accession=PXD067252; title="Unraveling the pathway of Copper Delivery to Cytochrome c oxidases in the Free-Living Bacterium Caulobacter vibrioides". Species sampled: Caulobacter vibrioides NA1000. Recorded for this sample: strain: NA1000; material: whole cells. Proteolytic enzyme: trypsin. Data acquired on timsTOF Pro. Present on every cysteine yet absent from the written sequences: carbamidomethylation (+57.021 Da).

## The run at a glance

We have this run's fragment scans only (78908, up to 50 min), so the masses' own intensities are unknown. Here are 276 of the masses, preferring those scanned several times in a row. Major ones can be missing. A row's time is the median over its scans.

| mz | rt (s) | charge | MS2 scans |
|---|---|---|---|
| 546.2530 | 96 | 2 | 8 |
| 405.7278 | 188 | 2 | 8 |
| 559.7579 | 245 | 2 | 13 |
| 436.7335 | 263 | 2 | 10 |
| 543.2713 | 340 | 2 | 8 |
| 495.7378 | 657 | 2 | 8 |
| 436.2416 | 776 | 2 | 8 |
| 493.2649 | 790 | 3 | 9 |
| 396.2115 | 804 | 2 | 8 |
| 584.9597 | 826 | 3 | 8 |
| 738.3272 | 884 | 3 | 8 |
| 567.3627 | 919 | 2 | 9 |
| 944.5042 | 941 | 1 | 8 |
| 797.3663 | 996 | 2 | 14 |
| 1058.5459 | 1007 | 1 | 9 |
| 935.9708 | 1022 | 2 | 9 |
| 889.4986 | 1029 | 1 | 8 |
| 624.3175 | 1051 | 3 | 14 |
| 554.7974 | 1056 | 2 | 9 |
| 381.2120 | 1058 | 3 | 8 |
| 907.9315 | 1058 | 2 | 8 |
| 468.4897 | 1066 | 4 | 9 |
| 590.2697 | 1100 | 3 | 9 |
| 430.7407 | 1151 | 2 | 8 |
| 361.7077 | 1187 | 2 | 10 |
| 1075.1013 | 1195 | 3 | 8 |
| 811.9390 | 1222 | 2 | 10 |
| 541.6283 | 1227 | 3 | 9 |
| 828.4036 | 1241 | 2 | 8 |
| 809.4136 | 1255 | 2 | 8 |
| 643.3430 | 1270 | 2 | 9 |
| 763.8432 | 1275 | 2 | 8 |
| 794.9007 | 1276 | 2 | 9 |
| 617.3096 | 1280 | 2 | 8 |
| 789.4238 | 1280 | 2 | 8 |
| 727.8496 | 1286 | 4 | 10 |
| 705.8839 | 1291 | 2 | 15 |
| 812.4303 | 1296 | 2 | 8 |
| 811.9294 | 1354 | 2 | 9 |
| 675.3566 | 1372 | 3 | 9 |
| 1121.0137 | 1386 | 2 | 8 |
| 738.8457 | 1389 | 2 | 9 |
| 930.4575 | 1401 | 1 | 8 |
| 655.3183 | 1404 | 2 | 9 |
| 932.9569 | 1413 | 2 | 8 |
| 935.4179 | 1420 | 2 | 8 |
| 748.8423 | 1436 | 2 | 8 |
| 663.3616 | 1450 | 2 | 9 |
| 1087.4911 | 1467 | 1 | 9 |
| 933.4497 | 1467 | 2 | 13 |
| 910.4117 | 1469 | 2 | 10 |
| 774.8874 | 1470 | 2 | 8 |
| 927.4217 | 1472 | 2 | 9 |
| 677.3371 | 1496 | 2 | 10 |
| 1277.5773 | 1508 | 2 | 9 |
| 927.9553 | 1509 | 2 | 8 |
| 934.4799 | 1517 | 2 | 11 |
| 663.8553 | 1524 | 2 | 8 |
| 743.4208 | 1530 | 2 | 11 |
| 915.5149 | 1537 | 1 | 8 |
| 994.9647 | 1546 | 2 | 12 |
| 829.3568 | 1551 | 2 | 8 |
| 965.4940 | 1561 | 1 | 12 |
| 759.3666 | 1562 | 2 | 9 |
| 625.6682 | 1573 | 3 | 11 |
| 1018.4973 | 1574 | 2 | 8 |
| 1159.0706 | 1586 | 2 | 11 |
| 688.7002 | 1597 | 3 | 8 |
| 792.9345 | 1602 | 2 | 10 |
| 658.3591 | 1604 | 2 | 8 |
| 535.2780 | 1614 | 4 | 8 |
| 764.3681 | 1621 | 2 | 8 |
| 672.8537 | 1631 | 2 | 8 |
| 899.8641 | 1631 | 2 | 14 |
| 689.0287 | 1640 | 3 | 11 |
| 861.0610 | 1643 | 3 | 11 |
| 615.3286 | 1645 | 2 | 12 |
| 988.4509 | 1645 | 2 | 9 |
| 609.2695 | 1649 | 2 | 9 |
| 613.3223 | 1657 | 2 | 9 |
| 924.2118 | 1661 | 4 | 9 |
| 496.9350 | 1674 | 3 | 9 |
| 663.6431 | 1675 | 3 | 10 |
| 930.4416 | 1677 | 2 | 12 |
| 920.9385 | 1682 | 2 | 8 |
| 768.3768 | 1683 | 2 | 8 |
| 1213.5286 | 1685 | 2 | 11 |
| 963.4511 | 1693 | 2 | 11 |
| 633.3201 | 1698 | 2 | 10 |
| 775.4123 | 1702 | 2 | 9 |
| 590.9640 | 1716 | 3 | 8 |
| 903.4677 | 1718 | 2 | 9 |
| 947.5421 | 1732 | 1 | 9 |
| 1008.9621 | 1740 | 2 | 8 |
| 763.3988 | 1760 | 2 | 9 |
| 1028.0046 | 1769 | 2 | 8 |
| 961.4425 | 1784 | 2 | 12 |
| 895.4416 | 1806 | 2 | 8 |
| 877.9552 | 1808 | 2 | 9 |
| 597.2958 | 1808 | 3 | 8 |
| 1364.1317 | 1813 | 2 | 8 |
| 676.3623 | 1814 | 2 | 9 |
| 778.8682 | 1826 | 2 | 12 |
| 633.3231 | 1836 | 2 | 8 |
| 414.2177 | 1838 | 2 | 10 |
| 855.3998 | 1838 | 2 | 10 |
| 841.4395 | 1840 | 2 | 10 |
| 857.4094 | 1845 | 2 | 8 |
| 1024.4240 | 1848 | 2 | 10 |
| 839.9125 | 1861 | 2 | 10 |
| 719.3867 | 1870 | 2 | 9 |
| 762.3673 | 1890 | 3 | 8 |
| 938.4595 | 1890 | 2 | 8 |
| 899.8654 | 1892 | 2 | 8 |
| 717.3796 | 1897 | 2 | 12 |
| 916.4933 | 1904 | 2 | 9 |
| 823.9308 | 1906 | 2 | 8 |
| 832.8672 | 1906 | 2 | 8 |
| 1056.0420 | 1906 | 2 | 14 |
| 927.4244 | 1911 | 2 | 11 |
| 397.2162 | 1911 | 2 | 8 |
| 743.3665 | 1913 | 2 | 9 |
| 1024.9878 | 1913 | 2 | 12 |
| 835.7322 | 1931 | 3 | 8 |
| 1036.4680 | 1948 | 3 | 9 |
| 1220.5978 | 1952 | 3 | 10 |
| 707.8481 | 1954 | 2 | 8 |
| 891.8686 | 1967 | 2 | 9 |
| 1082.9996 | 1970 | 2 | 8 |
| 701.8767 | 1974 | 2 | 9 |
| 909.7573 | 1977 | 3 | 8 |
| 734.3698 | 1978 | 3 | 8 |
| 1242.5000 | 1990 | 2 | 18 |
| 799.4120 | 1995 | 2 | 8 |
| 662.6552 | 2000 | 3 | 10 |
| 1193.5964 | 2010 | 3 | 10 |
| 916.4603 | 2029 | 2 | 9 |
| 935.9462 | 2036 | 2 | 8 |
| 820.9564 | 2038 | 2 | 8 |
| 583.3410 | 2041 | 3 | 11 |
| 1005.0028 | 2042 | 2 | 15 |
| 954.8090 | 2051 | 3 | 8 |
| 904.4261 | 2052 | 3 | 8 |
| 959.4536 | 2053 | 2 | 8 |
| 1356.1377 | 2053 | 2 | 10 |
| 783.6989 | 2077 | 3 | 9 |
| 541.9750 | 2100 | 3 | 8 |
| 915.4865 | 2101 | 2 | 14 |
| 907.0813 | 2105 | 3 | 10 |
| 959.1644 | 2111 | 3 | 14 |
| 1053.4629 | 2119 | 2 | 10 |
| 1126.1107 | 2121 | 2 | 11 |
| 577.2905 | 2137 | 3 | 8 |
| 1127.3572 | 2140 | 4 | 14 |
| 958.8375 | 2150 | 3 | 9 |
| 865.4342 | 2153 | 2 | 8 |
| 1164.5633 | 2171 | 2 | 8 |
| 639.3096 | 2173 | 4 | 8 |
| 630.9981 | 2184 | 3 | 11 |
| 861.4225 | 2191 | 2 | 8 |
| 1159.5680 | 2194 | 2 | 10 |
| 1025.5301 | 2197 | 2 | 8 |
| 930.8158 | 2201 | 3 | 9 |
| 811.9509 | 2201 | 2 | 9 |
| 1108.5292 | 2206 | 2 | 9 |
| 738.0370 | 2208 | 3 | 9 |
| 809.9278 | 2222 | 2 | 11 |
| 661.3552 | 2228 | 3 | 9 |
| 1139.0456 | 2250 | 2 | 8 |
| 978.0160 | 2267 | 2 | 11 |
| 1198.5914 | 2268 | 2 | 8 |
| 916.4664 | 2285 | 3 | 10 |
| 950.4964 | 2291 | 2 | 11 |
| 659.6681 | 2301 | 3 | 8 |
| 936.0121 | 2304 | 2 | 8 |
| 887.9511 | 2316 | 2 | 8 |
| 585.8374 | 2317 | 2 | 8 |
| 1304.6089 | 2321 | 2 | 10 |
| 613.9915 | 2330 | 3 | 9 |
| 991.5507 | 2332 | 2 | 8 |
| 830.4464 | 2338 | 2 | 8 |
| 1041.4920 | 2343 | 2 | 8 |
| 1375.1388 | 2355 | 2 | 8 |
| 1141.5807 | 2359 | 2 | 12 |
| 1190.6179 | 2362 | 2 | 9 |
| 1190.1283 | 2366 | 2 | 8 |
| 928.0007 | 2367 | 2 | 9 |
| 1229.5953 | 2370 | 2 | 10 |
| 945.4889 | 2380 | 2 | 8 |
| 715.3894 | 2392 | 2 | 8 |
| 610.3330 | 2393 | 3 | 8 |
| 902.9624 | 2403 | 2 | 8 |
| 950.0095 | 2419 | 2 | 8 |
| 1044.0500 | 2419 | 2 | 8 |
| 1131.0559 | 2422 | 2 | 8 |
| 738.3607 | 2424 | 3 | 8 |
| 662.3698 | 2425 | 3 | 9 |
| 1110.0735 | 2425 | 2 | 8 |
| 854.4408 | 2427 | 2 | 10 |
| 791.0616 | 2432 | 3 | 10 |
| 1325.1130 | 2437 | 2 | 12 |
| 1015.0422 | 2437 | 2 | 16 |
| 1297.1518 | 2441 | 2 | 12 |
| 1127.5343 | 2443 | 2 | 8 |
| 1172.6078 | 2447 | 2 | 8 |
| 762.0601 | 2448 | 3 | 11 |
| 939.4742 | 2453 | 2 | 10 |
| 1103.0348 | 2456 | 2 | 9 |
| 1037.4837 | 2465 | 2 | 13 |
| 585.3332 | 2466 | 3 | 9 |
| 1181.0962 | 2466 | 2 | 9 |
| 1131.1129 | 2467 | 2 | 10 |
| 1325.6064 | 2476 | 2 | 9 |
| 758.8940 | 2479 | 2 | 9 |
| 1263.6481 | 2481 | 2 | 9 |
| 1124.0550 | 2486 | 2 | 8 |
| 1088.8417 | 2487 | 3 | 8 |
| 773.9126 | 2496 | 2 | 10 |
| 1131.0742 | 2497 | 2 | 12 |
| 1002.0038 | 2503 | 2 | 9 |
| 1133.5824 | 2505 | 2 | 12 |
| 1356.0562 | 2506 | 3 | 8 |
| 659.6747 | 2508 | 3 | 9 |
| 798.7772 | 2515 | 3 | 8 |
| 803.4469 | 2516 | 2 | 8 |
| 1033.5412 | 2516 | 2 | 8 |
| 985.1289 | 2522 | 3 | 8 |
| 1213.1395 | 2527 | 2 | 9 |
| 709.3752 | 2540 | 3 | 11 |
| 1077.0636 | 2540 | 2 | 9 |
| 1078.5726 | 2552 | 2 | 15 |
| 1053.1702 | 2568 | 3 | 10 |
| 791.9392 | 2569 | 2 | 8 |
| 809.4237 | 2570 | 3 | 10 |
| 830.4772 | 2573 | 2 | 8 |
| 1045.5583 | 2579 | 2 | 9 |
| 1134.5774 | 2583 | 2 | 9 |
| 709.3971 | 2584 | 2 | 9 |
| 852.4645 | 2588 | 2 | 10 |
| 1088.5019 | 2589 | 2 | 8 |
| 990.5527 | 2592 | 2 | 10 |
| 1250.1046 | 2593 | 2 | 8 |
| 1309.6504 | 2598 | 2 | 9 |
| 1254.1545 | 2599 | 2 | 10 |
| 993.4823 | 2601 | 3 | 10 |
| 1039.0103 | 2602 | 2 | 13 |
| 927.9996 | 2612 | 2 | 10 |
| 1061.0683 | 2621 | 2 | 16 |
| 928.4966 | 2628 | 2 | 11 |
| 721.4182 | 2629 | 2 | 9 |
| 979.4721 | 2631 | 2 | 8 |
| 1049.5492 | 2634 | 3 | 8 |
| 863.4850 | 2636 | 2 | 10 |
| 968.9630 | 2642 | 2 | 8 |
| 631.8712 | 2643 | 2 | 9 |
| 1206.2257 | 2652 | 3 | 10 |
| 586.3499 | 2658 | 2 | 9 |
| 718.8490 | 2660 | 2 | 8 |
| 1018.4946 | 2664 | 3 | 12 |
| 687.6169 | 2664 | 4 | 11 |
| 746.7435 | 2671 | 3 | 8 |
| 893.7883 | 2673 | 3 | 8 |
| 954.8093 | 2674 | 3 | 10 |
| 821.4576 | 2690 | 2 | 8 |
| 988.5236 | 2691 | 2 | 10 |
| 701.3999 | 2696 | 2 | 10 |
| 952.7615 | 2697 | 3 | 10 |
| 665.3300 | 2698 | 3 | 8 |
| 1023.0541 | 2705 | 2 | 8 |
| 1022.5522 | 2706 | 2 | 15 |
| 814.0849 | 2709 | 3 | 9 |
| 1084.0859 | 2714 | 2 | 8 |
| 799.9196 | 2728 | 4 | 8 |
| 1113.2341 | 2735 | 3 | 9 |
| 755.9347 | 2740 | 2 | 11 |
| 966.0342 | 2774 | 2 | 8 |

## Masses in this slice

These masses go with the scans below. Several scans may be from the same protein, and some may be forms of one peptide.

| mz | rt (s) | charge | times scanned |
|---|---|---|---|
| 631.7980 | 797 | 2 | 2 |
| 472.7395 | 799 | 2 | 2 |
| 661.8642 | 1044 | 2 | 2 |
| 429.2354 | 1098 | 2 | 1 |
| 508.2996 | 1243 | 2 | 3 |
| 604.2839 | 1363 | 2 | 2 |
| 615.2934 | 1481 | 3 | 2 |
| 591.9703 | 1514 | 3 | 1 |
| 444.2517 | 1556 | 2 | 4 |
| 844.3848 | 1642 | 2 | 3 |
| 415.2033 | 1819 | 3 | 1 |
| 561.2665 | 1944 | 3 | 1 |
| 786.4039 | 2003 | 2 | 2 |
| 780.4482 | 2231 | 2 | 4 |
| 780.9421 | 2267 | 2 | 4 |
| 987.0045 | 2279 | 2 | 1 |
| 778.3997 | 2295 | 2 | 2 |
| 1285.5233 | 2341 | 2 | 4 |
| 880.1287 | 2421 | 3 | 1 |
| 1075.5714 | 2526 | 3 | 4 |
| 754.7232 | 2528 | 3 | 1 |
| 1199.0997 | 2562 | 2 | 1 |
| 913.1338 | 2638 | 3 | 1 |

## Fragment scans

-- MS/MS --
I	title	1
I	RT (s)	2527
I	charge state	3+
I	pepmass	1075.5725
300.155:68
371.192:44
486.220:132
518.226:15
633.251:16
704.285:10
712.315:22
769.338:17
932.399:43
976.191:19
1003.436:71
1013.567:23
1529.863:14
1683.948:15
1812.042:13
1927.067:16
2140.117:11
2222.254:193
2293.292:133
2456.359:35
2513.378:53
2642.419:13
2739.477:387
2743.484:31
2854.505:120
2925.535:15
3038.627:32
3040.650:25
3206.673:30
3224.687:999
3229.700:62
Leading candidate: DALADPEGYAPVVDKPGPPPPQNAGAVVELLK
Conf.: very likely
Fragment assignments:
3224.687	precursor
2739.477	y27
2222.254	y22
2293.292	y23
486.220	b5
2854.505	y28
1003.436	b10
300.155	b3
2513.378	y25
371.192	b4
932.399	b9
2456.359	y24
3038.627	y30
1013.567	y20++
712.315	b7
769.338	b8
1927.067	y19
2925.535	y29
518.226	int. PEGYA
1683.948	y17
1529.863	y15
2642.419	y26
1812.042	y18

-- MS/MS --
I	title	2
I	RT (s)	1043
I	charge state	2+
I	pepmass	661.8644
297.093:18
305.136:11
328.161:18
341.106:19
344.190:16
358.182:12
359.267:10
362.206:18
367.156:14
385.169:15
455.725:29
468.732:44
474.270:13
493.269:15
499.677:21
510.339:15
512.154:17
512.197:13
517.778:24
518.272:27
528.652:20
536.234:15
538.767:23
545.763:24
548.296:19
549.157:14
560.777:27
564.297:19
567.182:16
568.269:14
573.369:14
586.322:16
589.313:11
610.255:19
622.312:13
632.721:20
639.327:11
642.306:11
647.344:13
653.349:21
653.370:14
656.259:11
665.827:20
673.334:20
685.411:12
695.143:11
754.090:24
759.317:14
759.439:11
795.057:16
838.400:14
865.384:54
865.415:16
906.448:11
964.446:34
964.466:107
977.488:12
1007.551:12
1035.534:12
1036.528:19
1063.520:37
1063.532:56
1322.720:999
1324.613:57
Leading candidate: ARHGAAGEDVVLK
Conf.: very likely
Fragment assignments:
1322.720	precursor
964.466	b10
1063.532	b11
865.384	b9
653.349	precursor-NH3++
564.297	b6
548.296	y11++
493.269	b5
573.369	y5
1035.534	a11
759.439	y7
359.267	y3

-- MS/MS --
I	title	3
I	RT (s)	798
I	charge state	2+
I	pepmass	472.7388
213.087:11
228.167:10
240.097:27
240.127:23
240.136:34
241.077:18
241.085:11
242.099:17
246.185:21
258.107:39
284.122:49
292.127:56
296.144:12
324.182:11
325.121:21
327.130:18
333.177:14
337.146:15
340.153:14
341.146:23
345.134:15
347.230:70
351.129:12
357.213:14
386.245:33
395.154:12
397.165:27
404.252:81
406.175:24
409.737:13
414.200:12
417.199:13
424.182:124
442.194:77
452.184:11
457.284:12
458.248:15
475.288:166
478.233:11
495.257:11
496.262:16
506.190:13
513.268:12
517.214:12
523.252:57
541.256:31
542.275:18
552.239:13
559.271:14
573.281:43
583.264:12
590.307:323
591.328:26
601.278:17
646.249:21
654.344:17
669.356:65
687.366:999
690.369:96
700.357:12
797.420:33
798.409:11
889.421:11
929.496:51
Leading candidate: EQPDAGTVK
Conf.: near certain
Fragment assignments:
687.366	y7
590.307	y6
475.288	y5
404.252	y4
442.194	int. PDAGT
347.230	y3
669.356	y7-H2O
284.122	int. PDA
573.281	y6-NH3
258.107	b2
386.245	y4-H2O
797.420	y8-H2O
240.097	b2-H2O
341.146	int. QPD
246.185	y2
337.146	b3-H2O
457.284	y5-H2O
452.184	b4-H2O
213.087	int. PD
798.409	y8-NH3
241.085	b2-NH3

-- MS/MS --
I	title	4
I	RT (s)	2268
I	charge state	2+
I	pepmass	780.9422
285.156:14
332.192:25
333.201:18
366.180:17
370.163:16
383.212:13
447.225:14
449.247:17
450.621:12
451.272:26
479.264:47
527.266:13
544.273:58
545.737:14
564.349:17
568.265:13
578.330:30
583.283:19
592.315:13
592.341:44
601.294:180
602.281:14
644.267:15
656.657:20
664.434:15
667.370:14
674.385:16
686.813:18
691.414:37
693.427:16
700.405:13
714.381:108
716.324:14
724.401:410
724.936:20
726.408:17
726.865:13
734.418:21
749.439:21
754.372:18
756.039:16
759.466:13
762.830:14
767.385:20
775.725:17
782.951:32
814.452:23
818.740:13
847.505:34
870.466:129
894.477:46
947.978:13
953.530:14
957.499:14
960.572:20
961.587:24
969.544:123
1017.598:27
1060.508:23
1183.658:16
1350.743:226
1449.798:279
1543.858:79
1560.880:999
Leading candidate: LPPNGIVGVIGPN[Deamidated]GAGK
Conf.: very likely
Fragment assignments:
1560.880	precursor
724.401	y16++
1350.743	y15
601.294	y7
870.466	y10
969.544	y11
714.381	y8
544.273	y6
479.264	b5
592.341	b6
691.414	b7
847.505	b9
578.330	int. PPNGIV
1017.598	b11
332.192	y4
960.572	b10
366.180	int. PPNG
564.349	a6
674.385	b7-NH3
285.156	int. NGI
447.225	y5
667.370	y15-NH3++

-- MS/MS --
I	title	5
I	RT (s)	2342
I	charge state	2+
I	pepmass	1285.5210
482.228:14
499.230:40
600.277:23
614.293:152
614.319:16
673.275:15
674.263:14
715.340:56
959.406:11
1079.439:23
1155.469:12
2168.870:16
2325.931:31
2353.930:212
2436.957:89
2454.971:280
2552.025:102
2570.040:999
Leading candidate: GDLEEEIDDDEDHVDETPGGWTP
Conf.: very likely
Fragment assignments:
2570.040	precursor
2454.971	b22
2353.930	b21
614.293	y6
2436.957	b22-H2O
715.340	y7
499.230	y5-H2O
2325.931	a21
673.275	b6
959.406	y9

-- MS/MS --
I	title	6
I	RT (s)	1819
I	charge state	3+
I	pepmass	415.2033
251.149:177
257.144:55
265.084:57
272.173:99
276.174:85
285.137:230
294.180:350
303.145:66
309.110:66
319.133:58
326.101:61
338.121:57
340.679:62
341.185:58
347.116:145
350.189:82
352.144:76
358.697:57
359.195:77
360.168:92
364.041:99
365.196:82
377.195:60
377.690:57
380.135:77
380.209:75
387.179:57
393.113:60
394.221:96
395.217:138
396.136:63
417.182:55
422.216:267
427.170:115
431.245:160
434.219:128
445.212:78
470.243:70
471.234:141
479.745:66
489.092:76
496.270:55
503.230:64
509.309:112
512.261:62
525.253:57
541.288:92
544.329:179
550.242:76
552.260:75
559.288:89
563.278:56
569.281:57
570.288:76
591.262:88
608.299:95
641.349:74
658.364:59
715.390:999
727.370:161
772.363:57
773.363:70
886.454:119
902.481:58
Leading candidate: GGNGGWGNLHFK
Conf.: near certain
Fragment assignments:
715.390	y6
294.180	y2
422.216	int. GNLH
544.329	y4
431.245	y3
471.234	y8-NH3++
641.349	y5-NH3
479.745	y8++
512.261	int. NLHF
658.364	y5

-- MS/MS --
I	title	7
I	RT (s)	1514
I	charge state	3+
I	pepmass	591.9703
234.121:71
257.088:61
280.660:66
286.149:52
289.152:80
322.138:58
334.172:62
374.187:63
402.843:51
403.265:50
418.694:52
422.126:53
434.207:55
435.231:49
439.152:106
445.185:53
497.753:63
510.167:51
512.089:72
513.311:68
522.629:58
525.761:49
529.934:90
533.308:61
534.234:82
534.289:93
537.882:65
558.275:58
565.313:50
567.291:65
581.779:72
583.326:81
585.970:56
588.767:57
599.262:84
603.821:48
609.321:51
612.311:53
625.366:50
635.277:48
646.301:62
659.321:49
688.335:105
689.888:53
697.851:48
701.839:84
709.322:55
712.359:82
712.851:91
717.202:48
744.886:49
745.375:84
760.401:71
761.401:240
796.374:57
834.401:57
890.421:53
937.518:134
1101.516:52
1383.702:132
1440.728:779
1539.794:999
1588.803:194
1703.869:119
Leading candidate: AYVGSFNFKGGDQQKK
Conf.: very likely
Fragment assignments:
1539.794	y14
1440.728	y13
761.401	y14-H2O++
1383.702	y12
712.359	y13-NH3++
760.401	y7
513.311	y4-H2O
334.172	b3
585.970	precursor-H2O+++
403.265	y3

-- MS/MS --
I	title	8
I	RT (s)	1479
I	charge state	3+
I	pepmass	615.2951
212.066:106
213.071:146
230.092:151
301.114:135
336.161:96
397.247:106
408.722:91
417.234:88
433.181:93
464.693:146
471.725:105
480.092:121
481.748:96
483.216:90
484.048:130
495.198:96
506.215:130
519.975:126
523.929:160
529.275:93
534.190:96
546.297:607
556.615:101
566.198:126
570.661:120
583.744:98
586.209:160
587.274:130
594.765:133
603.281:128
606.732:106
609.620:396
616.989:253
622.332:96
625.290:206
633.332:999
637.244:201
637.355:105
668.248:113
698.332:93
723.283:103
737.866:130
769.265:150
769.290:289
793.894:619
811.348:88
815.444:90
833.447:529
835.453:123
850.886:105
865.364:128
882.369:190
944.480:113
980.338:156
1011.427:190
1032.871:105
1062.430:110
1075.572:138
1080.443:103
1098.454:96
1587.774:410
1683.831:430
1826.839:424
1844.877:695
Leading candidate: CPPNDANIESLSGGEKR
Conf.: near certain
Fragment assignments:
633.332	y6
793.894	y15++
546.297	y5
833.447	y8
1683.831	y16
609.620	precursor-NH3+++
769.290	b7
625.290	int. PNDANI
637.244	b6-H2O
882.369	b8
1011.427	b9
230.092	a2
1075.572	y10
301.114	int. NDA
566.198	b5-H2O
944.480	y9-H2O
1080.443	b10-H2O
481.748	y9++
1098.454	b10
529.275	y5-NH3
815.444	y8-H2O
417.234	y8++

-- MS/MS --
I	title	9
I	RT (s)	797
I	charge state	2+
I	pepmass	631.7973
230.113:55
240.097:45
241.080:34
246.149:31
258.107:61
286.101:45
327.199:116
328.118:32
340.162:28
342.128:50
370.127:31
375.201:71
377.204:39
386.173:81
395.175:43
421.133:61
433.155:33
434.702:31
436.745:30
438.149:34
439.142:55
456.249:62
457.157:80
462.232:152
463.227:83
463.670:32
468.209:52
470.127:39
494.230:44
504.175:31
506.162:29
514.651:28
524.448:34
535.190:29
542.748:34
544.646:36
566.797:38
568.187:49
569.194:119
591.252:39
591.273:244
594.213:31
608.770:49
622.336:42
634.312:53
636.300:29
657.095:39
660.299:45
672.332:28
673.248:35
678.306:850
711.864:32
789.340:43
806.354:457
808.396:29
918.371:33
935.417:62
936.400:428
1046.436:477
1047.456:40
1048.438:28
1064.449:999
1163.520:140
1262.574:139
Leading candidate: VVQEQ[Deamidated]SESEAR
Conf.: likely
Alternatives: VVQ[Deamidated]EQSESEAR (long shot)
Fragment assignments, assuming the first:
1064.449	y9
678.306	y6
1046.436	y9-H2O
936.400	y8
591.273	y5
462.232	y4
1163.520	y10
327.199	b3
375.201	y3
456.249	b4
258.107	int. QE
230.113	int. QE-CO
240.097	int. QE-H2O
660.299	y6-H2O
395.175	y7-H2O++
789.340	y7-H2O
433.155	int. Q[Deamidated]SES
918.371	y8-H2O
672.332	b6

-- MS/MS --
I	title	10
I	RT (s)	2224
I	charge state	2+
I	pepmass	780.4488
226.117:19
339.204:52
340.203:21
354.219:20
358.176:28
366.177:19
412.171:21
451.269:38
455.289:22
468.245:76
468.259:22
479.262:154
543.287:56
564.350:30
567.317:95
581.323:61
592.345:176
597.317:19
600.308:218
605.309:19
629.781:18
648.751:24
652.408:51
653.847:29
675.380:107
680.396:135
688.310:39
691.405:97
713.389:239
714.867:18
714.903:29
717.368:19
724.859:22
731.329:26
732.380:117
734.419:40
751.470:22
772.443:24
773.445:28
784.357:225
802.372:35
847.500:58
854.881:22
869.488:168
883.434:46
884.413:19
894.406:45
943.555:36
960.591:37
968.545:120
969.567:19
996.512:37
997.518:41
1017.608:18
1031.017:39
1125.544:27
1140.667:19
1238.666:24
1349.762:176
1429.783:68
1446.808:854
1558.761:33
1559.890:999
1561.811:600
Relative to scan 4, this peptide measures about 0.99 Da lighter. Recurring here: scan 4's b5, b6, b7, b9, b10 and b11. Moved by the same mass: scan 4's y6 to 543.287, y7 to 600.308, y8 to 713.389, y10 to 869.488, y11 to 968.545.
Leading candidate: LPPNGIVGVIGPNGAGK
Conf.: near certain
Fragment assignments:
1559.890	precursor
1446.808	y16
713.389	y8
600.308	y7
592.345	b6
1349.762	y15
869.488	y10
479.262	b5
968.545	y11
675.380	y15++
691.405	b7
1429.783	y16-NH3
847.500	b9
543.287	y6
451.269	a5
960.591	b10
943.555	b10-NH3
564.350	a6
366.177	int. PPNG
1017.608	b11

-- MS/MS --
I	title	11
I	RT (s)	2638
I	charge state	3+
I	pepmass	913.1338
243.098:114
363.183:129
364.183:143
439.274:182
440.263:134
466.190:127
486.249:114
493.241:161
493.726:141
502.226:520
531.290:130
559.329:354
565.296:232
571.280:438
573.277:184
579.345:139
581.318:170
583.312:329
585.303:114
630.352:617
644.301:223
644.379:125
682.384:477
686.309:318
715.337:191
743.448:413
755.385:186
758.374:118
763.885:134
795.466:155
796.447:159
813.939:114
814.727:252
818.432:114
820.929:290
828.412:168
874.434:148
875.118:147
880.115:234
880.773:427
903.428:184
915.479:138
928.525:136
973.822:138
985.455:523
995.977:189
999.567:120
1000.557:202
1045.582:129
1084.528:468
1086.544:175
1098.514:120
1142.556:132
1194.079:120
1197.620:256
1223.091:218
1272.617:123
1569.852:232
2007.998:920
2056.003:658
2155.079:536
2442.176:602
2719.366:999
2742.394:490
Leading candidate: VPVGTEVLEEDKETLIADLDHAGMR
Conf.: very likely
Fragment assignments:
2056.003	y18
2442.176	y22
2155.079	y19
985.455	y9
682.384	b7
571.280	y5
583.312	b6
686.309	y6
880.115	y24+++
565.296	b6-H2O
795.466	b8
763.885	b14++
1142.556	y20++
363.183	y3
Further peaks fit a co-eluting peptide: VAFQLALGQALAAAPDDR, charge 2, m/z 913.99; its peaks: y4 502.226, b5 559.329, y6 644.301, y7 715.337, b7 743.448, b9 928.525, b10 999.567, y12 1197.620

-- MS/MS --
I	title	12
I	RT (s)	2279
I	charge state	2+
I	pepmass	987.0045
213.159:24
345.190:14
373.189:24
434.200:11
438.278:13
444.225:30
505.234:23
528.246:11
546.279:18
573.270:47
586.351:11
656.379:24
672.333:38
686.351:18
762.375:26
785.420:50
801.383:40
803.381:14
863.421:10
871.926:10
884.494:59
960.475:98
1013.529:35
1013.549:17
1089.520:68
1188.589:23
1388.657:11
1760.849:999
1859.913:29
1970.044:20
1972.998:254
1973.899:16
Leading candidate: IVPGAFAEVEPTGSLADSGR
Conf.: near certain
Fragment assignments:
1760.849	y18
1972.998	precursor
960.475	y10
1089.520	y11
884.494	b9
785.420	b8
573.270	int. PGAFAE
1013.529	b10
444.225	int. PGAFA
1859.913	y19
762.375	y8
373.189	int. PGAF
656.379	b7
213.159	b2
1188.589	y12
505.234	y5
434.200	y4
1388.657	y14
863.421	y9
871.926	y18-H2O++

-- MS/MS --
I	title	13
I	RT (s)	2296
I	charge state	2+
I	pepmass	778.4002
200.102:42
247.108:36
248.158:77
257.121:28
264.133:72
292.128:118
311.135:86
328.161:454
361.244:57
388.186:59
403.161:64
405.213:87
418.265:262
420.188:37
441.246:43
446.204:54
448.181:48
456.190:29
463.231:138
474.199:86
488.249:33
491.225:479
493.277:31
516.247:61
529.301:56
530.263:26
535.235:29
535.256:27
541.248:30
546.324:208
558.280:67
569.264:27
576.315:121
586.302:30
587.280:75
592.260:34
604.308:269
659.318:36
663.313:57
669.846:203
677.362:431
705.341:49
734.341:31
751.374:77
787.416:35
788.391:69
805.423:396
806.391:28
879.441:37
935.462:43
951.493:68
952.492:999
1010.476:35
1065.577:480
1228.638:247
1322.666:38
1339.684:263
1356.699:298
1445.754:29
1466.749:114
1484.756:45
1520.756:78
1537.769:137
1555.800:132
Leading candidate: AQQYIFQMQGLTK
Conf.: near certain
Fragment assignments:
952.492	y8
1065.577	y9
491.225	b4
328.161	b3
677.362	y6
805.423	y7
1356.699	y11
604.308	b5
418.265	y4
1228.638	y10
546.324	y5
669.846	y11-H2O++
463.231	a4
1555.800	precursor
576.315	a5
292.128	int. QY
1466.749	y12-H2O
405.213	int. QYI
311.135	b3-NH3
474.199	b4-NH3
751.374	b6
248.158	y2
587.280	b5-NH3
264.133	int. QY-CO
788.391	y7-NH3
361.244	y3
529.301	y5-NH3
1484.756	y12
935.462	y8-NH3
200.102	b2
879.441	b7
420.188	int. QQY
1010.476	b8
787.416	y7-H2O
586.302	b5-H2O
535.235	int. FQMQ

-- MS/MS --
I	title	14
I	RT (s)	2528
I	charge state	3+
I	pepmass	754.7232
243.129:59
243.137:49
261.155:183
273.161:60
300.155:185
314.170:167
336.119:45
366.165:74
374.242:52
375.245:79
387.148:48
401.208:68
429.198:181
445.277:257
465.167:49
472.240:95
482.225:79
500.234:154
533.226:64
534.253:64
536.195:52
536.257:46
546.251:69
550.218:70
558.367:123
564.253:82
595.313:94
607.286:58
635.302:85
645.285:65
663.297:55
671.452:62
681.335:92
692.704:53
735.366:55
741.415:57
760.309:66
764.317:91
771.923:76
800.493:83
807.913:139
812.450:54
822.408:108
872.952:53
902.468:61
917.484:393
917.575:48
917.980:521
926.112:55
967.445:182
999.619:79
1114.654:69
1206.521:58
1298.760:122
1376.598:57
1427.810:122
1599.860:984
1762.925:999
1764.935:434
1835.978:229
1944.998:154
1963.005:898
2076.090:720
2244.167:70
Leading candidate: GELEAYGDELADKAEILALNK
Conf.: near certain
Fragment assignments:
1762.925	y16
1599.860	y15
1963.005	y18
2076.090	y19
917.980	y17++ isotope
917.484	y17++
445.277	y4
300.155	b3
261.155	y2
429.198	b4
314.170	int. LEA
500.234	b5
1944.998	y18-H2O
558.367	y5
1298.760	y12
1427.810	y13
472.240	a5
635.302	a6
800.493	y7
482.225	b5-H2O
999.619	y9
771.923	y14++
1114.654	y10
645.285	b6-H2O
671.452	y6
663.297	b6
872.952	y16-H2O++
692.704	y19+++
374.242	y3
336.119	int. YGD

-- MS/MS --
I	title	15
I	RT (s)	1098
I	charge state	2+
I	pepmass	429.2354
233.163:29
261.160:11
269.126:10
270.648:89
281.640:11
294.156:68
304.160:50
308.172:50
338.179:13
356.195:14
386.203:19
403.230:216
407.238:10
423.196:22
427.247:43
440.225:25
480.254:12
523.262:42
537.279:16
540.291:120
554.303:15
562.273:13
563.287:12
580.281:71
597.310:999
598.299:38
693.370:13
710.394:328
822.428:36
Leading candidate: FLGHVER
Conf.: near certain
Fragment assignments:
597.310	y5
710.394	y6
403.230	y3
540.291	y4
270.648	y4++
580.281	y5-NH3
294.156	int. GHV
304.160	y2
308.172	int. LGH
523.262	y4-NH3
233.163	a2
423.196	int. GHVE
386.203	y3-NH3
554.303	b5
693.370	y6-NH3
261.160	b2
407.238	int. LGHV

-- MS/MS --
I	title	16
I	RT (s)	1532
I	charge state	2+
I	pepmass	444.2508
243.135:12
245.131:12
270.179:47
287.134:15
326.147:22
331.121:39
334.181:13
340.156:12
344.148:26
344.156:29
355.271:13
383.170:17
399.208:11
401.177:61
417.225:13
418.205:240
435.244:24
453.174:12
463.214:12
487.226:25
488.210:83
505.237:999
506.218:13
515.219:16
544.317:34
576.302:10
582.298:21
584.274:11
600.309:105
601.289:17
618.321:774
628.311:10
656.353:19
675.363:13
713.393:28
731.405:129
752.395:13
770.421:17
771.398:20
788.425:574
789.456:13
Leading candidate: VGLLSGGER
Conf.: near certain
Fragment assignments:
505.237	y5
618.321	y6
788.425	y8
418.205	y4
731.405	y7
600.309	y6-H2O
488.210	y5-NH3
401.177	y4-NH3
270.179	b3
344.156	y3-NH3
487.226	y5-H2O
435.244	precursor-H2O++
771.398	y8-NH3
601.289	y6-NH3
770.421	y8-H2O
287.134	y2-NH3

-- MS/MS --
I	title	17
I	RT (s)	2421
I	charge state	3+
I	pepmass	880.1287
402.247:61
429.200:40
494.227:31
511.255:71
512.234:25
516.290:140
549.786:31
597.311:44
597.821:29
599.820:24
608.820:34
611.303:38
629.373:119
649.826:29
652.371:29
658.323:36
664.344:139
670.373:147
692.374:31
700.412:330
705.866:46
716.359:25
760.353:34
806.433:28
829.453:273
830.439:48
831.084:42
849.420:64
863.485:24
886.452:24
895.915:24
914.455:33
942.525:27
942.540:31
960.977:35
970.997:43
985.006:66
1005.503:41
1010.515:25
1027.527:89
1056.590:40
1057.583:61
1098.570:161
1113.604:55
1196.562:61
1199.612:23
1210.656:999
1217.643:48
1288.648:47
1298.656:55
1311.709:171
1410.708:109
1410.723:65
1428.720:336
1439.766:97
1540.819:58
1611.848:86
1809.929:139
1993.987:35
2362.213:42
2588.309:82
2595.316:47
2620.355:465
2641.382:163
Leading candidate: LKDEAIDELATQTPGNLEALNNLR
Conf.: near certain
Fragment assignments:
1210.656	y11
1428.720	b13
700.412	y6
829.453	y7
1311.709	y12
1098.570	b10
670.373	b6
516.290	y4
1809.929	b17
664.344	b12++
629.373	y5
1410.708	b13-H2O
1439.766	y13
1027.527	b9
1611.848	y15
511.255	int. PGNLE
985.006	y18++
402.247	y3
1540.819	y14
1113.604	y10
705.866	b13-H2O++
597.311	y11-NH3++
1005.503	b19++
429.200	int. DEAI
1056.590	y9
960.977	b18-H2O++
914.455	b8
942.540	y8
549.786	b10++
652.371	b6-H2O
806.433	y15++
1010.515	b9-NH3
886.452	a8
1199.612	b11

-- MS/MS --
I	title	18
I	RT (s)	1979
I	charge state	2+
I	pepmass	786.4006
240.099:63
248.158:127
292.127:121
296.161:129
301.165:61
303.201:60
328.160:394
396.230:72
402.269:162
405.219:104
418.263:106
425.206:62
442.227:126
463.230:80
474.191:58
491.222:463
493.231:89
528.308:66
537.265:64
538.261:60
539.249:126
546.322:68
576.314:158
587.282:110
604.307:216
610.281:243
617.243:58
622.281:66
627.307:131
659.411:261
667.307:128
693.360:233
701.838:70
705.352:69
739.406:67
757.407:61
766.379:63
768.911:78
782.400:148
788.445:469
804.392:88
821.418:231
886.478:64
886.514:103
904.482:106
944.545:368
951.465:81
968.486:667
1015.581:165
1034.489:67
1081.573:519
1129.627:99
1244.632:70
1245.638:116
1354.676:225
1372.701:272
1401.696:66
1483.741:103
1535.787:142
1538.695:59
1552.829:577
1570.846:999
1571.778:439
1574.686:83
Against scan 13, the neutral mass is about 16.00 Da heavier. Shared peaks include that scan's b3, b4, b5, y2, y4 and y5. Shifted by that mass: that scan's y6 to 693.360, y7 to 821.418, y8 to 968.486, y9 to 1081.573, y10 to 1244.632.
Leading candidate: AQQYIFQM[Oxidation]QGLTK
Conf.: near certain
Fragment assignments:
968.486	y8
1081.573	y9
491.222	b4
1571.778	precursor
328.160	b3
1372.701	y11
693.360	y6
821.418	y7
1354.676	y11-H2O
604.307	b5
576.314	a5
248.158	y2
587.282	b5-NH3
418.263	y4
904.482	y8-CH4SO
804.392	y7-NH3
951.465	y8-NH3
463.230	a4
1244.632	y10
546.322	y5
528.308	y5-H2O
474.191	b4-NH3
Further peaks fit a co-eluting peptide: QIAENAGVEGSIVVGK, charge 2, m/z 785.93; its peaks: y3 303.201, y4 402.269, b4 442.227, b6 627.307, y7 659.411, y8 788.445, y10 944.545, y11 1015.581

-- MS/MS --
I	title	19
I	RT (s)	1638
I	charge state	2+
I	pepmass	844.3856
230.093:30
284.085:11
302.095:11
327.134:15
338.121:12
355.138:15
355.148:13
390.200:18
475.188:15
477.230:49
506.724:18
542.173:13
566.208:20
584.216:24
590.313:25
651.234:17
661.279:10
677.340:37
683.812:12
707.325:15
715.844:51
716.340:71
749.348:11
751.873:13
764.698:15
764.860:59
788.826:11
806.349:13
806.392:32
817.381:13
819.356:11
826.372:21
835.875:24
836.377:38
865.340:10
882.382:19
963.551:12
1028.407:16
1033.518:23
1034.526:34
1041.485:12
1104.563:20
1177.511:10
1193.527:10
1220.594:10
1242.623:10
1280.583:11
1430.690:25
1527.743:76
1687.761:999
Compared with scan 8, this peptide measures about 156.11 Da lighter. The peaks in common include scan 8's b8. Shifted by that mass, divided by the ion's charge: that scan's y5 to 390.200 (y4 here), y6 to 477.230 (y5 here), y8 to 677.340 (y7 here), y15++ to 715.844 (y14++ here), y16 to 1527.743 (y15 here).
Leading candidate: CPPNDANIESLSGGEK
Conf.: near certain
Fragment assignments:
1687.761	precursor
1527.743	y15
716.340	y14++ isotope
715.844	y14++
477.230	y5
836.377	precursor-NH3++ isotope
677.340	y7
806.392	y8
230.093	a2
590.313	y6
1430.690	y14
584.216	b5
835.875	precursor-NH3++
1033.518	y10
566.208	b5-H2O
1104.563	y11
882.382	b8
390.200	y4
707.325	y14-NH3++
355.148	b3
1193.527	b11-H2O
865.340	b8-NH3

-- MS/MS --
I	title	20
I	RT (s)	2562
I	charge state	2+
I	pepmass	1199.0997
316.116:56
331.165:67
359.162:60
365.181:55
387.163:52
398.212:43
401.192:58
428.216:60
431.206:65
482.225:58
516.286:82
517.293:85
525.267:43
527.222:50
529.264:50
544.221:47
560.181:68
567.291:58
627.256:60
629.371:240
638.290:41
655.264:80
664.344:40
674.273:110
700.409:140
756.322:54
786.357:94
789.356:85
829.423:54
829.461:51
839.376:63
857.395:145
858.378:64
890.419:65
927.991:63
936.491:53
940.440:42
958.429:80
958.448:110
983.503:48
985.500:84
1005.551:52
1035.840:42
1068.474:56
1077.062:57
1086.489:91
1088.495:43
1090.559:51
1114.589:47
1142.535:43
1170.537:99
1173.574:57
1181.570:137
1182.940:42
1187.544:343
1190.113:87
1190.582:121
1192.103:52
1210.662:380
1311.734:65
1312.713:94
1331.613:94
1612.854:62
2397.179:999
Against scan 17, this peptide measures about 241.18 Da lighter. Recurring here: that scan's y4, y5, y6, y7 and y11. Moved by the same mass: that scan's b9 to 786.357 (b7 here), b10 to 857.395 (b8 here), b11 to 958.429 (b9 here), b13 to 1187.544 (b11 here).
Leading candidate: DEAIDELATQTPGNLEALNNLR
Conf.: near certain
Fragment assignments:
2397.179	precursor
1210.662	y11
1187.544	b11
629.371	y5
857.395	b8
700.409	y6
1190.582	precursor-NH3++
1170.537	b11-NH3
786.357	b7
1086.489	b10
1190.113	precursor-H2O++
516.286	y4
655.264	b6-H2O
958.429	b9
839.376	b8-H2O
428.216	int. TQTP
1077.062	y20++
316.116	b3
1068.474	b10-H2O
829.461	y7
544.221	b5
940.440	b9-H2O

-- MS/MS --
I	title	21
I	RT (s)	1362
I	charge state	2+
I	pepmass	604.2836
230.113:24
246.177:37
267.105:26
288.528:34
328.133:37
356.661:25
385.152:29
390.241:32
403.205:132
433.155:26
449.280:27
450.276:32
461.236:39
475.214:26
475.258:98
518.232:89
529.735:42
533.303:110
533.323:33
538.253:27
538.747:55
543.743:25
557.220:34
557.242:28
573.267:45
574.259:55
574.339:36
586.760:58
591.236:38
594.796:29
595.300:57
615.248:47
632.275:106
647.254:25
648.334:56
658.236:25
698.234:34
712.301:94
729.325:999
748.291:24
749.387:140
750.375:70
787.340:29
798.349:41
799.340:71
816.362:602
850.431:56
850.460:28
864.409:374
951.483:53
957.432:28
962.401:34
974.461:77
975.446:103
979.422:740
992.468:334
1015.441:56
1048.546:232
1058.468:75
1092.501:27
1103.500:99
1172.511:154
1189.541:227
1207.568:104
Leading candidate: NTQDTDTWVK
Conf.: near certain
Fragment assignments:
864.409	y7
992.468	y8
749.387	y6
533.303	y4
975.446	y8-NH3
974.461	y8-H2O
648.334	y5
538.747	y9-NH3++
246.177	y2
962.401	b8
538.253	y9-H2O++
433.155	int. DTDT
658.236	b6-NH3
Further peaks fit a co-eluting peptide: LIYSPNDNNR, charge 2, m/z 603.30; its peaks: b3 390.241, y3 403.205, y4 518.232, y5 632.275, y6 729.325, y7 816.362, y8 979.422, y9 1092.501

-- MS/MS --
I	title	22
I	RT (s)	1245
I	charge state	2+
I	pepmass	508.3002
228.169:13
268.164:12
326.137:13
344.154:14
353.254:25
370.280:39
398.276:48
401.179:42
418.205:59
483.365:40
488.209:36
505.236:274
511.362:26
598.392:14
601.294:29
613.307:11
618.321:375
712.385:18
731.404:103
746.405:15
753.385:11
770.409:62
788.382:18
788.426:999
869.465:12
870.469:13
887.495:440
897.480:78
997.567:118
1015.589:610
Compared with scan 16, the neutral mass is about 128.10 Da heavier. Shared peaks include scan 16's y4, y5, y6, y7 and y8. Shifted by that mass: that scan's b3 to 398.276 (b4 here).
Leading candidate: KVGLLSGGER
Conf.: near certain
Fragment assignments:
788.426	y8
1015.589	precursor
887.495	y9
618.321	y6
505.236	y5
731.404	y7
770.409	y8-H2O
418.205	y4
398.276	b4
401.179	y4-NH3
483.365	a5
370.280	a4
488.209	y5-NH3
601.294	y6-NH3
511.362	b5
598.392	b6
344.154	y3-NH3
870.469	y9-NH3
228.169	b2
268.164	b3-NH3

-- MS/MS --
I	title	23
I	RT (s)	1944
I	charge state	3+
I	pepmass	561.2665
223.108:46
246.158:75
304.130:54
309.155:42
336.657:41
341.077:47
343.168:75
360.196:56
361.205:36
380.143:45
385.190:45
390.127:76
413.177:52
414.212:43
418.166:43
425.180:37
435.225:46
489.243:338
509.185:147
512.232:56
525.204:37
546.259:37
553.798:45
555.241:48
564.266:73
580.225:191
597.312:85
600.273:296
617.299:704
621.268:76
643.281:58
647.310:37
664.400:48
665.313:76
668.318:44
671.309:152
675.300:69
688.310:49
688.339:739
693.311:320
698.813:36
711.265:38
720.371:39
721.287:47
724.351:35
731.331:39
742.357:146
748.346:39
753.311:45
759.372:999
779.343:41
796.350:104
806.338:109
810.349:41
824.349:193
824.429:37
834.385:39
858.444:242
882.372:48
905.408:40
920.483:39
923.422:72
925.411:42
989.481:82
Leading candidate: LASYEEMVAAQENAR
Conf.: near certain
Fragment assignments:
759.372	y7
688.339	y6
617.299	y5
489.243	y4
693.311	b6
600.273	y5-NH3
858.444	y8
824.349	b7
671.309	y6-NH3
742.357	y7-NH3
806.338	b7-H2O
989.481	y9
665.313	a6
343.168	y3-NH3
246.158	y2
564.266	b5
923.422	b8
675.300	b6-H2O
360.196	y3
435.225	b4
380.143	int. SYE
309.155	y5++
905.408	b8-H2O
546.259	b5-H2O

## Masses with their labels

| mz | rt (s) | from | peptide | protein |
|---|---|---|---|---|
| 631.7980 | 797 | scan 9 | VVQEQ[Deamidated]SESEAR (site uncertain) | ettA |
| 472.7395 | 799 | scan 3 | EQPDAGTVK | ettA |
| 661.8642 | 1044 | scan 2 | ARHGAAGEDVVLK | cgtA |
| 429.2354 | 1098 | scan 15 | FLGHVER | cgtA |
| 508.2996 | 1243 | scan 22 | KVGLLSGGER | ettA |
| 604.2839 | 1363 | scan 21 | NTQDTDTWVK | yciB |
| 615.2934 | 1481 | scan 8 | CPPNDANIESLSGGEKR | ettA |
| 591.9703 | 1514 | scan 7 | AYVGSFNFKGGDQQKK | ettA |
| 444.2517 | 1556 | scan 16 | VGLLSGGER | ettA |
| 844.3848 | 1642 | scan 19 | CPPNDANIESLSGGEK | ettA |
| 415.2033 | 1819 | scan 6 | GGNGGWGNLHFK | cgtA |
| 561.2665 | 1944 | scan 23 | LASYEEMVAAQENAR | ettA |
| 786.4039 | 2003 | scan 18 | AQQYIFQM[Oxidation]QGLTK | ettA |
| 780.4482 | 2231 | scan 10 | LPPNGIVGVIGPNGAGK | ettA |
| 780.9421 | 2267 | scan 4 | LPPNGIVGVIGPN[Deamidated]GAGK | ettA |
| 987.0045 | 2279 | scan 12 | IVPGAFAEVEPTGSLADSGR | Acyl-CoA thioesterase II (A0A0H3C8E4) |
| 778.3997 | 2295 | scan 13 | AQQYIFQMQGLTK | ettA |
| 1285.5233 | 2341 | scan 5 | GDLEEEIDDDEDHVDETPGGWTP | cgtA |
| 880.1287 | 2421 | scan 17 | LKDEAIDELATQTPGNLEALNNLR | rnd |
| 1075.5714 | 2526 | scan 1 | DALADPEGYAPVVDKPGPPPPQNAGAVVELLK | rnd |
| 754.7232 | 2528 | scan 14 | GELEAYGDELADKAEILALNK | cgtA |
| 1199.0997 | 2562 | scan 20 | DEAIDELATQTPGNLEALNNLR | rnd |
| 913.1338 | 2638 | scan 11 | VPVGTEVLEEDKETLIADLDHAGMR | cgtA |

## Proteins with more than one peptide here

- Scans 1, 17 and 20: 3 peptides of Ribonuclease D (rnd, A0A0H3CAA2). These scans cover residues 236-259 and 280-311 of its 389 residues.
- Scans 2, 5, 6, 11, 14 and 15: 6 peptides of GTPase Obg/CgtA (cgtA, B8GYI7). These scans cover residues 77-114, 120-131, 231-237, 261-281 and 332-354 of its 354 residues.
- Scans 3, 4, 7, 8, 9, 10, 13, 16, 18, 19, 22 and 23: 10 peptides of Energy-dependent translational throttle protein EttA (ettA, A0A0H3CA59). These scans cover residues 2-14, 151-167, 253-263, 289-303, 346-362, 373-381 and 426-450 of its 555 residues.